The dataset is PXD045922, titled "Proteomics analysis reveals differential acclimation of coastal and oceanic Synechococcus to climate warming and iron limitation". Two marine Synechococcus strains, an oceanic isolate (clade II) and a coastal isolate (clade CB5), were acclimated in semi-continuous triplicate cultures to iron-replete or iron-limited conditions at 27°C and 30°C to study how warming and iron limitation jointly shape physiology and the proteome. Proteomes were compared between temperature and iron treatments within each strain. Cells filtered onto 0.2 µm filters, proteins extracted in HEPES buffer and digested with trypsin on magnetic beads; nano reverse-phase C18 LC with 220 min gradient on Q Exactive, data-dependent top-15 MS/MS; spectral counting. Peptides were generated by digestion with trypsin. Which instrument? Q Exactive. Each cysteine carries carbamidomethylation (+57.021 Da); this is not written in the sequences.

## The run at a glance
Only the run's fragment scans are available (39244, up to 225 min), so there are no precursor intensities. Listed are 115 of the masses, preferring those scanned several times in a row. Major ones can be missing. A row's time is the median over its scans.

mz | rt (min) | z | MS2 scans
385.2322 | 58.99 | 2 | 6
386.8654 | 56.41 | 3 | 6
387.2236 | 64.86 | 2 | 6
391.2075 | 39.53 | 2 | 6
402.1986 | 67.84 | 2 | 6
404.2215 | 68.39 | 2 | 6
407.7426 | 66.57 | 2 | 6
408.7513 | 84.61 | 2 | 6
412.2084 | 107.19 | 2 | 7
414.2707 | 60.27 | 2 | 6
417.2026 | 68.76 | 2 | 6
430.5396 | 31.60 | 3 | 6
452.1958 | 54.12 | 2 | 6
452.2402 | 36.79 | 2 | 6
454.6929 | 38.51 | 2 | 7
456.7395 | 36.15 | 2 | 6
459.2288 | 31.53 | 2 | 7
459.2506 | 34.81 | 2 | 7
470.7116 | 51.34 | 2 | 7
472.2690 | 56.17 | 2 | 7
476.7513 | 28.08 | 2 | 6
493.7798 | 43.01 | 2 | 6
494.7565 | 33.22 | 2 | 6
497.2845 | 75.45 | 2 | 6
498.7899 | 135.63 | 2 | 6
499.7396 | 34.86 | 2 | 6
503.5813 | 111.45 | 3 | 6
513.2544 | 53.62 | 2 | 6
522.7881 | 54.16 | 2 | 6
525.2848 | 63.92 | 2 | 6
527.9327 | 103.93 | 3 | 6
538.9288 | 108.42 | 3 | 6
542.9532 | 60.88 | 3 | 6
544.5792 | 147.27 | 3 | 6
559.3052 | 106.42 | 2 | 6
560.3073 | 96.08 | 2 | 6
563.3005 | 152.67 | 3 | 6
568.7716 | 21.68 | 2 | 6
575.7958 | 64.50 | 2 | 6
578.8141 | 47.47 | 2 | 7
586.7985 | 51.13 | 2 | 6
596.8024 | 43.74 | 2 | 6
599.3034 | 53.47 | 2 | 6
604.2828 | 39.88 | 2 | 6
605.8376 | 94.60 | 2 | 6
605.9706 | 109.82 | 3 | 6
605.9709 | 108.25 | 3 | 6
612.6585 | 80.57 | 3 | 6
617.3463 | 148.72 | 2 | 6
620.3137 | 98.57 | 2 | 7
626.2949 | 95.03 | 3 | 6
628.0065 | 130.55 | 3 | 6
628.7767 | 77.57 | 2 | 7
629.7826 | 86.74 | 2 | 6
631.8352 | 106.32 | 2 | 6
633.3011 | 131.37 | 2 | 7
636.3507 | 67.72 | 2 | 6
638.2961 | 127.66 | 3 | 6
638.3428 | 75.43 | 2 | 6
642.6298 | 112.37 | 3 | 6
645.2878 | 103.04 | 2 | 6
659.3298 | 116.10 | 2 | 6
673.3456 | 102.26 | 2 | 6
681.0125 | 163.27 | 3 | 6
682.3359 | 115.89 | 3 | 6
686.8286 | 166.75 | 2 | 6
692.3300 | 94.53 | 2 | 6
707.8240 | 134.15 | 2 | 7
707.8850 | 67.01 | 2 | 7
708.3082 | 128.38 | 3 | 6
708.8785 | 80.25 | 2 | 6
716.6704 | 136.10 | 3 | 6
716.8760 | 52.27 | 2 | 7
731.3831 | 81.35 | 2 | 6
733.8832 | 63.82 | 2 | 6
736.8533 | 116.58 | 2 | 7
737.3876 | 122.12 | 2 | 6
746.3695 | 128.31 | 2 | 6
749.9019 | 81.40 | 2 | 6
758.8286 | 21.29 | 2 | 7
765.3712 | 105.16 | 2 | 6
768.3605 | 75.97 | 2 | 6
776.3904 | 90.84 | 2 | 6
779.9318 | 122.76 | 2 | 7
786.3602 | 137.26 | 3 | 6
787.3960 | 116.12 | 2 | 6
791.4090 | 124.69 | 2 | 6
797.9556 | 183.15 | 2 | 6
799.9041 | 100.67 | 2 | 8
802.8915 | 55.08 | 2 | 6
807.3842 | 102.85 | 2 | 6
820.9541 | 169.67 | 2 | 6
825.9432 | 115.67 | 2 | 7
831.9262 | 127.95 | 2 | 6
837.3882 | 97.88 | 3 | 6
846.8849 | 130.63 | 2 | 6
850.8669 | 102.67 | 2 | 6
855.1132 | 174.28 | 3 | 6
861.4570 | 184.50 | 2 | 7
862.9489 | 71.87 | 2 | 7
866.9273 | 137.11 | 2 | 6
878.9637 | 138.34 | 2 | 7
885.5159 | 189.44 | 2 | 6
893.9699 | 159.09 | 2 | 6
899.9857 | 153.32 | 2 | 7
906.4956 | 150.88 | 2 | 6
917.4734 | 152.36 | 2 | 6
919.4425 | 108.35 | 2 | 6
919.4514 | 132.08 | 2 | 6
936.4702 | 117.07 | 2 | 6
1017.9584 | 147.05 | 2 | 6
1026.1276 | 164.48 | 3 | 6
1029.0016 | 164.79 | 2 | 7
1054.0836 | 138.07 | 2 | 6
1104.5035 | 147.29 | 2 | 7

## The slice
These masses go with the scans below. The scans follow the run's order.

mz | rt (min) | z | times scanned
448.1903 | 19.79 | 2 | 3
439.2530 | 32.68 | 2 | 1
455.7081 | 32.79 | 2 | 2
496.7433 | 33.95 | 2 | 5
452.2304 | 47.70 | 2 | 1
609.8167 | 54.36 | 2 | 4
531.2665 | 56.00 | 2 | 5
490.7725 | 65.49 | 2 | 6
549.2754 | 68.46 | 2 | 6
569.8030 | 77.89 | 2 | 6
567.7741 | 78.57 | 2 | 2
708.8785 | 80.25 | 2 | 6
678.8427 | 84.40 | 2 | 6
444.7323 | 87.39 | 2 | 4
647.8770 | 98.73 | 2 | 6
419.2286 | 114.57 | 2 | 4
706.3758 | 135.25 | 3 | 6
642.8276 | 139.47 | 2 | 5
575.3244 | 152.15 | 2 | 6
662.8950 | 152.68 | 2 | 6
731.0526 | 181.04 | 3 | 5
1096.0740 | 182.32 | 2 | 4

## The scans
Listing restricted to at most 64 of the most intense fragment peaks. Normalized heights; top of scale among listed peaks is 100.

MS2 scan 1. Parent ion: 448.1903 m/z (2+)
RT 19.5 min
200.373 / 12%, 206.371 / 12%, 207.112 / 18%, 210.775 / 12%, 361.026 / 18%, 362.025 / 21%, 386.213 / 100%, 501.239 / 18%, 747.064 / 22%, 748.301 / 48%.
Annotated peaks: 386.21 = y4; 501.24 = y5; 748.30 = y7; 207.11 = a2
Interpretation: FSCDGPGR (90%)

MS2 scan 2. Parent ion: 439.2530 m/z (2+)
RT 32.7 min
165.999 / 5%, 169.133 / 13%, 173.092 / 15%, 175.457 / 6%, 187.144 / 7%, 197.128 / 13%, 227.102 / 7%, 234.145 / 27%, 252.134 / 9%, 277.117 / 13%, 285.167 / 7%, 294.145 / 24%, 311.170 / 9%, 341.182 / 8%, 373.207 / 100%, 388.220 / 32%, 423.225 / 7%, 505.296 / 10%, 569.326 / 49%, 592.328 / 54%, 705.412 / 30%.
Annotated peaks: 234.15 = y2; 505.30 = y5; 592.33 = y6; 705.41 = y7; 173.09 = b2; 373.21 = b4
Interpretation: ATLSGTISK (99%)

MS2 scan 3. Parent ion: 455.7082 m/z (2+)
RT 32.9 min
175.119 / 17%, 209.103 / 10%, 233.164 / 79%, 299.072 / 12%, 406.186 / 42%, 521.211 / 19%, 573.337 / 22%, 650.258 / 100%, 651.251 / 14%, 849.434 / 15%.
Annotated peaks: 175.12 = y1; 406.19 = y3; 521.21 = y4; 650.26 = y5; 233.16 = a2
Interpretation: FIEDACR (99%)

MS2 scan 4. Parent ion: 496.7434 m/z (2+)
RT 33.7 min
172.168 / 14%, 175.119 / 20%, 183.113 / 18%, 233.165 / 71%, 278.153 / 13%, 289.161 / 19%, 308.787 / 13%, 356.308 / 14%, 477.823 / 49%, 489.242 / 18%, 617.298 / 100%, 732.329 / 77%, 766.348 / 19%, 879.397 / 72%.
Annotated peaks: 175.12 = y1; 289.16 = y2; 489.24 = y4; 617.30 = y5; 732.33 = y6; 879.40 = y7; 233.17 = a2
Interpretation: IFDQAENR (99%)

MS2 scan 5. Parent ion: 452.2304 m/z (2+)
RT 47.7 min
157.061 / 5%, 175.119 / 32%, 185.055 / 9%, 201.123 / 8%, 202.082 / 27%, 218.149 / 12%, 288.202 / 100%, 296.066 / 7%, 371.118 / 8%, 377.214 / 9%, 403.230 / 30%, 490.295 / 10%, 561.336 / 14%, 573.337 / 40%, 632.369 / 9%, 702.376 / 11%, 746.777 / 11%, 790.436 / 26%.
Annotated peaks: 175.12 = y1; 288.20 = y2; 403.23 = y3; 573.34 = y5; 702.38 = y6; 202.08 = b2; 185.06 = b2-NH3; 371.12 = b4-NH3
Interpretation: SNEGIDLR (99%)

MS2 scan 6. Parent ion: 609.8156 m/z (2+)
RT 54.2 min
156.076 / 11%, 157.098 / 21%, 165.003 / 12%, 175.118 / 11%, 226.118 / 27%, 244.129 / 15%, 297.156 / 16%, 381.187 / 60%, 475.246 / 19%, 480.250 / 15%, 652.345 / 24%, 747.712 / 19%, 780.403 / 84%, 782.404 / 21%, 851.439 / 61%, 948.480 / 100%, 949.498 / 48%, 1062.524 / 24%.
Annotated peaks: 175.12 = y1; 652.35 = y6; 780.40 = y8; 851.44 = y9; 948.48 = y10; 1062.52 = y11; 157.10 = b2; 226.12 = internal PAG; 297.16 = internal PAGA
Interpretation: GVNPAGATGYGVR (99%)

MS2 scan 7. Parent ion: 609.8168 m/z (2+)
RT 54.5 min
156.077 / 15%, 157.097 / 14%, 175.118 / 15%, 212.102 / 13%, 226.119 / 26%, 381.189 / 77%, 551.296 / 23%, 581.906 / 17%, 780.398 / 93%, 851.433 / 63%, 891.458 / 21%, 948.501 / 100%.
The same precursor as scan 6 and at about the same time. Recurring here: that scan's b2, y1, y8, y9 and y10.
Annotated peaks: 175.12 = y1; 551.30 = y5; 780.40 = y8; 851.43 = y9; 948.50 = y10; 157.10 = b2; 212.10 = internal NP; 226.12 = internal PAG
Interpretation: GVNPAGATGYGVR (99%)

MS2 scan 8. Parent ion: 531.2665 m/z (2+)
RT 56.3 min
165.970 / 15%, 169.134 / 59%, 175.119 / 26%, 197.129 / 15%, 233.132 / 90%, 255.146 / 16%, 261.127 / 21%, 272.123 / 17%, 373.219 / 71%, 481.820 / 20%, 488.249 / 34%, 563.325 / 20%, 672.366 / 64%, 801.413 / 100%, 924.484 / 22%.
Annotated peaks: 175.12 = y1; 373.22 = y3; 488.25 = y4; 672.37 = y6; 801.41 = y7; 261.13 = b2; 255.15 = y2-NH3; 197.13 = b2-CH4SO; 233.13 = a2
Interpretation: M[Oxidation]LEAIDTPR (99%)

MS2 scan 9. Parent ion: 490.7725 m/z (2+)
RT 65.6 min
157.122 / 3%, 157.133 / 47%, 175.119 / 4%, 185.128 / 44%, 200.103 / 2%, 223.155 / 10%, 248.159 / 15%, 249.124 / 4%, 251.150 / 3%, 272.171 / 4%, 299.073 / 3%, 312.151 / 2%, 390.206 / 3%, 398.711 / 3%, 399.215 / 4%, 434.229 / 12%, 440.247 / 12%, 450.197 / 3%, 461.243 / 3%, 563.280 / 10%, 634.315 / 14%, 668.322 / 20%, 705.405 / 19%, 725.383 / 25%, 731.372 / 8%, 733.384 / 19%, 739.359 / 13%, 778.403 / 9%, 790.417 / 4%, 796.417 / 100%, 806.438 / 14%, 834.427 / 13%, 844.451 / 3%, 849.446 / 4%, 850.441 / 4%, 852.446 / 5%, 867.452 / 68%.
Annotated peaks: 248.16 = y2; 725.38 = y7; 796.42 = y8; 398.71 = y8++; 867.45 = y9; 434.23 = y9++; 185.13 = b2; 563.28 = b6; 634.32 = b7; 733.38 = b8; 834.43 = b9; 778.40 = y8-H2O; 849.45 = y9-H2O; 157.13 = a2; 806.44 = a9; 200.10 = internal AAG
Interpretation: LAAGLDAVTK plus a sodium ion in place of a proton (+21.982 Da), site not determined (90%)

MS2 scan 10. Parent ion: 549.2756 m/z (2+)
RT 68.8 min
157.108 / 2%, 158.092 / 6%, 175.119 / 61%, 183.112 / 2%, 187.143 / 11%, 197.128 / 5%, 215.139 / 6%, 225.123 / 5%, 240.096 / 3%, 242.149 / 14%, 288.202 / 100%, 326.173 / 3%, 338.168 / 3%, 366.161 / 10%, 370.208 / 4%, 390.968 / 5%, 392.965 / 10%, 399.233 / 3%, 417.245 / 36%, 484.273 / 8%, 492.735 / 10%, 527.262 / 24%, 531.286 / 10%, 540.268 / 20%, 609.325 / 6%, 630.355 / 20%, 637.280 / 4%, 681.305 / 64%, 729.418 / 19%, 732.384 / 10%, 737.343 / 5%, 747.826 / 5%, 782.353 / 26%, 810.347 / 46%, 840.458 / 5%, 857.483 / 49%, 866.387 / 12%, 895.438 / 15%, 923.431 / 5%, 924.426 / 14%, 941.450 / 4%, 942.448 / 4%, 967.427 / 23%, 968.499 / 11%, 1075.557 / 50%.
Annotated peaks: 175.12 = y1; 288.20 = y2; 417.25 = y3; 732.38 = y6; 492.74 = y8++; 215.14 = b2; 366.16 = b3; 681.31 = b6; 810.35 = b7; 923.43 = b8; 157.11 = y1-H2O; 158.09 = y1-NH3; 399.23 = y3-H2O; 866.39 = y7-NH3; 967.43 = y8-NH3; 197.13 = b2-H2O; 187.14 = a2; 338.17 = a3; 782.35 = a7; 895.44 = a8; 540.27 = precursor-H2O++
Interpretation: ITEVTDELR with a sodium ion in place of a proton (+21.982 Da); the site is not settled (90%)

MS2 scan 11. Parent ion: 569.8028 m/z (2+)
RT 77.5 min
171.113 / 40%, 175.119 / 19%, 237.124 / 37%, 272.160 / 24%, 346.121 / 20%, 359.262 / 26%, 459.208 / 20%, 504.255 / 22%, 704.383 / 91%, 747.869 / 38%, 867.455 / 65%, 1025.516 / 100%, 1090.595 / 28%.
Annotated peaks: 359.26 = y3; 704.38 = y6; 867.46 = y7; 1025.52 = y9; 171.11 = b2; 272.16 = b3; 504.26 = y9-H2O++; 346.12 = internal DTE; 459.21 = internal DTEL
Interpretation: IGTYDTELVK (99%)

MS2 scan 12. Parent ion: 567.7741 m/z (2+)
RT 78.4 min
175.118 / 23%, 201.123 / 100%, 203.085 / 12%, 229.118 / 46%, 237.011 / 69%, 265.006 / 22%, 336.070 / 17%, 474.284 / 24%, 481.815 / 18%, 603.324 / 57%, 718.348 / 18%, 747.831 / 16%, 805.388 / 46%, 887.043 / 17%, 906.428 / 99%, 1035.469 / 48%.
Annotated peaks: none made
Interpretation: no reliable match

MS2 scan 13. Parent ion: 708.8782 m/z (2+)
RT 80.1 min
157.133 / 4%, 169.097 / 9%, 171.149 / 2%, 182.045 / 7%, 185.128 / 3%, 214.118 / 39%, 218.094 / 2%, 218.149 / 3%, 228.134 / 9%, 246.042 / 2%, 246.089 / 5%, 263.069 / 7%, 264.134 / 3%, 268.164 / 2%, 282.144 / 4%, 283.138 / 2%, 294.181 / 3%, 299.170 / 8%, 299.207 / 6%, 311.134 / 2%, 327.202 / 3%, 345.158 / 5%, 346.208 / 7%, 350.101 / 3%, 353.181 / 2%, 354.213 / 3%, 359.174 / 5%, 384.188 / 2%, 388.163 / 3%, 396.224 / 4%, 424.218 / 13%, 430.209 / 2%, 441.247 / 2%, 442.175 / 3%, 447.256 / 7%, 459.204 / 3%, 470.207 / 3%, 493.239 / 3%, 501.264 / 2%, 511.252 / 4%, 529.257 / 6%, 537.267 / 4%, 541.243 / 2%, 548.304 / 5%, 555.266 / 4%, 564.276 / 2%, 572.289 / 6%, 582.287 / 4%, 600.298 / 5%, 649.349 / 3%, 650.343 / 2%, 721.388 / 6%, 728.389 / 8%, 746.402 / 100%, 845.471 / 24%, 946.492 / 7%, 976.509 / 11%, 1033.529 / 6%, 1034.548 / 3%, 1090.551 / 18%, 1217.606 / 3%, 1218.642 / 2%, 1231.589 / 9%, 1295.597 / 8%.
Annotated peaks: 218.15 = y2; 346.21 = y4; 447.26 = y5; 548.30 = y6; 649.35 = y7; 746.40 = y8; 845.47 = y9; 976.51 = y10; 1090.55 = y11; 214.12 = b3; 327.20 = b4; 441.25 = b5; 572.29 = b6; 728.39 = y8-H2O; 537.27 = y11-NH3++; 424.22 = b5-NH3; 299.21 = a4; 157.13 = internal AL-CO; 185.13 = internal AL; 218.09 = internal NM-CO; 228.13 = internal LN; 246.09 = internal NM; 299.17 = internal ALN; 345.16 = internal NMV; 359.17 = internal LNM; 430.21 = internal ALNM; 529.26 = internal PTTTGA
Interpretation: AAALNMVPTTTGAAK (99%)

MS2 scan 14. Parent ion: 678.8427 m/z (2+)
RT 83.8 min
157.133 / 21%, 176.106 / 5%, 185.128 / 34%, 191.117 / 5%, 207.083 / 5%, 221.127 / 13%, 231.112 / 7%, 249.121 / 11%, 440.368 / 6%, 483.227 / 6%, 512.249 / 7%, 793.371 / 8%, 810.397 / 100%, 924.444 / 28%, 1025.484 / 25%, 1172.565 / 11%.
Annotated peaks: 810.40 = y7; 924.44 = y8; 1025.48 = y9; 1172.57 = y10; 185.13 = b2; 793.37 = y7-NH3; 157.13 = a2; 221.13 = internal FT-CO; 231.11 = internal FT-H2O; 249.12 = internal FT
Interpretation: LAFTNPTTNSYK (90%)

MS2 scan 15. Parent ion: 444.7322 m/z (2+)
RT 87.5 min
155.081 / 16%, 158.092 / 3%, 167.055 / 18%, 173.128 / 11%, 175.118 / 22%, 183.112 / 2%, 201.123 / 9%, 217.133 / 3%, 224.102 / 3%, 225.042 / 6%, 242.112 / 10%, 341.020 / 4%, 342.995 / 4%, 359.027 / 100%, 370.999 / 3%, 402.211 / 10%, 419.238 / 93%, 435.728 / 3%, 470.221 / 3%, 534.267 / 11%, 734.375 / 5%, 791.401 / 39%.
Annotated peaks: 175.12 = y1; 419.24 = y3; 534.27 = y4; 734.38 = y6; 791.40 = y7; 155.08 = b2; 242.11 = b3; 470.22 = b5; 158.09 = y1-NH3; 402.21 = y3-NH3; 224.10 = b3-H2O; 435.73 = precursor-H2O++; 173.13 = internal SI-CO; 183.11 = internal SI-H2O; 201.12 = internal SI
Interpretation: PGSIDPFR (99%)

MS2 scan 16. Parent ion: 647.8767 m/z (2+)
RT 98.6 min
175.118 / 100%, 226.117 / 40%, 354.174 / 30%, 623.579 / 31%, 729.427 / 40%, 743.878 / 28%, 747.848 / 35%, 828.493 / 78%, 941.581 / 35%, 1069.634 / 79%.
Annotated peaks: 175.12 = y1; 729.43 = y6; 828.49 = y7; 941.58 = y8; 1069.63 = y9; 226.12 = b2; 354.17 = b3
Interpretation: PQQIVIAEQLR (99%)

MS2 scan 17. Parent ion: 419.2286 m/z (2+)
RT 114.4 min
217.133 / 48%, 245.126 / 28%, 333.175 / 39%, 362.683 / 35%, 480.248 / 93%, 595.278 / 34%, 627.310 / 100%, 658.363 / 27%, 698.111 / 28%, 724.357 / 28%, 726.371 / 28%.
Annotated peaks: 333.18 = y3; 480.25 = y4; 627.31 = y5; 724.36 = y6; 362.68 = y6++; 217.13 = internal PF-CO; 245.13 = internal PF
Interpretation: LPFFGEK (99%)

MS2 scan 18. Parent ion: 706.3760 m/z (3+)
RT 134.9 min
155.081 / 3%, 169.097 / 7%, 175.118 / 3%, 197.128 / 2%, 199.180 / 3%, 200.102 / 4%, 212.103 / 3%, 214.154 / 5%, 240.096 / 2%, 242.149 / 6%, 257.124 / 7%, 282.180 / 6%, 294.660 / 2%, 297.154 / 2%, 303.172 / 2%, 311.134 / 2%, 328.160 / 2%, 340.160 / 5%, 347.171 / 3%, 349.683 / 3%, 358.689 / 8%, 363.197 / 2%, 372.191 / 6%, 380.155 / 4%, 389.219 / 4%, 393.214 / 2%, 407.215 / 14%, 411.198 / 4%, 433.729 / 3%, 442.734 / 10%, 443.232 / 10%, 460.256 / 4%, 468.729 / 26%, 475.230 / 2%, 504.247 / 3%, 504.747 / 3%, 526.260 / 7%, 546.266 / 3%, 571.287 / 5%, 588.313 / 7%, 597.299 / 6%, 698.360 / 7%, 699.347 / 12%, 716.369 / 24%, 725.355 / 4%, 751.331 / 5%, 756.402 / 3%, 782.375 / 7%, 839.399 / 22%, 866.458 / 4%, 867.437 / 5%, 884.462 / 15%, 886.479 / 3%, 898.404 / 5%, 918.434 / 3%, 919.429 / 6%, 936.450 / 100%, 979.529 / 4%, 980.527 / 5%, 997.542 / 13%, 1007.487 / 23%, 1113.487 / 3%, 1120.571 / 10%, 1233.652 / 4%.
Annotated peaks: none made
Interpretation: unidentified

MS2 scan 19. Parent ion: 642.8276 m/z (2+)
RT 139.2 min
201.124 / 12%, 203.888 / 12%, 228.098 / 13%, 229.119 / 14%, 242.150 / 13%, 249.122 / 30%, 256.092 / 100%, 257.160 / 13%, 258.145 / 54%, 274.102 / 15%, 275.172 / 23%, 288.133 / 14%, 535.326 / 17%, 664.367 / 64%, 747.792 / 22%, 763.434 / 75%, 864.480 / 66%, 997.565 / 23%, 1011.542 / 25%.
Annotated peaks: 275.17 = y2; 535.33 = y4; 664.37 = y5; 763.43 = y6; 864.48 = y7; 1011.54 = y8; 274.10 = b3; 257.16 = y2-H2O; 258.15 = y2-NH3; 256.09 = b3-H2O; 201.12 = internal TV; 229.12 = internal VE; 242.15 = internal LQ; 249.12 = internal FT
Interpretation: GSEFTVEFLQK (99%)

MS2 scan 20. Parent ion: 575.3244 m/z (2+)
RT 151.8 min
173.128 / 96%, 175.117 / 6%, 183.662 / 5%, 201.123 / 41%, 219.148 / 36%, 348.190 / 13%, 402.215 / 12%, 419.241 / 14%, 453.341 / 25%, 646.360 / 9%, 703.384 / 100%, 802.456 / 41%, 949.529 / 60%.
Annotated peaks: 175.12 = y1; 419.24 = y3; 646.36 = y5; 703.38 = y6; 802.46 = y7; 949.53 = y8; 201.12 = b2; 348.19 = b3; 402.22 = y3-NH3; 173.13 = a2
Interpretation: SIFVGNLPFR (99%)

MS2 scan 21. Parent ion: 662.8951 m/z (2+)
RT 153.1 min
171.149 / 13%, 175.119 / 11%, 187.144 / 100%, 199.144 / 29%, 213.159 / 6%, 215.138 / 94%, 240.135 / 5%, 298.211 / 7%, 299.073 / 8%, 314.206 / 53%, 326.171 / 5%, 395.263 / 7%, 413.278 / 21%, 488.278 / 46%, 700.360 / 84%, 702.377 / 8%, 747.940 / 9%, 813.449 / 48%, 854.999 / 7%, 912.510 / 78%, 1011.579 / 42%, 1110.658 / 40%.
Annotated peaks: 175.12 = y1; 488.28 = y4; 700.36 = y6; 813.45 = y7; 912.51 = y8; 1011.58 = y9; 1110.66 = y10; 215.14 = b2; 314.21 = b3; 413.28 = b4; 395.26 = b4-H2O; 187.14 = a2; 171.15 = internal VV-CO; 199.14 = internal VV; 213.16 = internal IV; 298.21 = internal VVV; 326.17 = internal LPD
Interpretation: TIVVVLPDLAER (99%)

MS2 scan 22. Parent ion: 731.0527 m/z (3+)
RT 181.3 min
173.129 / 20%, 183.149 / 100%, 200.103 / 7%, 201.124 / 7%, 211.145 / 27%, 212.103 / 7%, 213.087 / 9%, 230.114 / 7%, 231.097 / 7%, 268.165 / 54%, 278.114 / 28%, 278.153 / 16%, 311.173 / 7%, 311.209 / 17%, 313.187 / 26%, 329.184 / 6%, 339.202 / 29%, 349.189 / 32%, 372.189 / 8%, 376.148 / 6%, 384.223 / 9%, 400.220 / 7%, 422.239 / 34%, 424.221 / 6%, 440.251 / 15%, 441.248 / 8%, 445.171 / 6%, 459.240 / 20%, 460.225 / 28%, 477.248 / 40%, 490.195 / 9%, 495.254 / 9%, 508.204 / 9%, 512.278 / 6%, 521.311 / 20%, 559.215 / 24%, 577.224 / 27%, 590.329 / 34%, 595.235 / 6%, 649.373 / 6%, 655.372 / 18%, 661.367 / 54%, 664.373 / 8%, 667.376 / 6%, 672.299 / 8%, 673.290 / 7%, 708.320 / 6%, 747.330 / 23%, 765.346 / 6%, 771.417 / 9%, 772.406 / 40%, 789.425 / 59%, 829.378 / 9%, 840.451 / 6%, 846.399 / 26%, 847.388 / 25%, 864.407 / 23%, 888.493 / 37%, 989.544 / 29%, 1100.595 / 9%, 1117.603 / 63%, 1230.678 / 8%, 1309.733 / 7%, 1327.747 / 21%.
Annotated peaks: 278.15 = y2; 349.19 = y3; 477.25 = y4; 590.33 = y5; 661.37 = y6; 789.43 = y7; 888.49 = y8; 989.54 = y9; 1117.60 = y11; 1230.68 = y12; 1327.75 = y13; 664.37 = y13++; 231.10 = b2; 508.20 = b4; 595.24 = b5; 708.32 = b6; 765.35 = b7; 864.41 = b8; 459.24 = y4-H2O; 460.23 = y4-NH3; 772.41 = y7-NH3; 1309.73 = y13-H2O; 655.37 = y13-H2O++; 213.09 = b2-H2O; 376.15 = b3-H2O; 490.20 = b4-H2O; 577.22 = b5-H2O; 747.33 = b7-H2O; 846.40 = b8-H2O; 847.39 = b8-NH3; 173.13 = internal SL-CO; 183.15 = internal PI-CO; 200.10 = internal QA; 201.12 = internal SL; 211.15 = internal PI; 212.10 = internal GAT-H2O; 230.11 = internal GAT; 268.17 = internal PIG; 278.11 = internal YN; 311.17 = internal TVQ-H2O; 313.19 = internal QAI; 329.18 = internal TVQ; 339.20 = internal PIGA; 372.19 = internal NSLG; 384.22 = internal AIQA; 400.22 = internal ATVQ; 440.25 = internal PIGAT; 441.25 = internal QAIQ
Interpretation: ETYNSLGVPIGATVQAIQAMK (99%)

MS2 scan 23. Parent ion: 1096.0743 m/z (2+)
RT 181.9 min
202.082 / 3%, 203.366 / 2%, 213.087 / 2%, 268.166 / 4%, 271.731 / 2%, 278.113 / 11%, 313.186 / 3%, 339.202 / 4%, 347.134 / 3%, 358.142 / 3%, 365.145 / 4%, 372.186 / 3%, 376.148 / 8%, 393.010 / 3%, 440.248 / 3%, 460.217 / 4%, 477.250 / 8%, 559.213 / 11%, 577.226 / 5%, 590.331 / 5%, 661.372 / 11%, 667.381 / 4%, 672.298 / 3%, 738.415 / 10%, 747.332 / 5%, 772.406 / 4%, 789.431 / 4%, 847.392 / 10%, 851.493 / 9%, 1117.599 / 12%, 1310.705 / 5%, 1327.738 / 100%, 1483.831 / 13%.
The same neutral mass as scan 22, in a different charge state. The peaks in common include that scan's y4, y5, y6, y7, y11 and y13.
Annotated peaks: 477.25 = y4; 590.33 = y5; 661.37 = y6; 789.43 = y7; 1117.60 = y11; 1327.74 = y13; 1483.83 = y15; 460.22 = y4-NH3; 772.41 = y7-NH3; 1310.71 = y13-NH3; 213.09 = b2-H2O; 376.15 = b3-H2O; 577.23 = b5-H2O; 747.33 = b7-H2O; 847.39 = b8-NH3; 202.08 = internal NS; 268.17 = internal PIG; 278.11 = internal YN; 313.19 = internal QAI; 339.20 = internal PIGA; 347.13 = internal YNS-H2O; 365.15 = internal YNS; 372.19 = internal NSLG; 440.25 = internal PIGAT
Interpretation: ETYNSLGVPIGATVQAIQAMK (90%)

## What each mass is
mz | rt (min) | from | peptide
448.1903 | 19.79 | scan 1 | FSCDGPGR
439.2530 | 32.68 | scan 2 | ATLSGTISK
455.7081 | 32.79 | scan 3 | FIEDACR
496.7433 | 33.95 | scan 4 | IFDQAENR
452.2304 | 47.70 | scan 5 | SNEGIDLR
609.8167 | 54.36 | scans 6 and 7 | GVNPAGATGYGVR
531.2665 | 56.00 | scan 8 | M[Oxidation]LEAIDTPR
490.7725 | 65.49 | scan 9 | LAAGLDAVTK and a sodium ion in place of a proton (+21.982 Da), position not fixed by the fragments
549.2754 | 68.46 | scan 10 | ITEVTDELR plus a sodium ion in place of a proton (+21.982 Da), site not determined
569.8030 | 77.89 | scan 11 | IGTYDTELVK
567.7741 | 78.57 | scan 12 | unassigned
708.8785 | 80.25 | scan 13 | AAALNMVPTTTGAAK
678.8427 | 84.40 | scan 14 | LAFTNPTTNSYK
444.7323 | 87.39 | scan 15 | PGSIDPFR
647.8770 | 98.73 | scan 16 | PQQIVIAEQLR
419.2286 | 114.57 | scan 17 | LPFFGEK
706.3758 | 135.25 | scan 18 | unassigned
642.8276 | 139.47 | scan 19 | GSEFTVEFLQK
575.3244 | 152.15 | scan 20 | SIFVGNLPFR
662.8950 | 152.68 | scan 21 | TIVVVLPDLAER
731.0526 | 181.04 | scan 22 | ETYNSLGVPIGATVQAIQAMK
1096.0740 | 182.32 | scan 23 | ETYNSLGVPIGATVQAIQAMK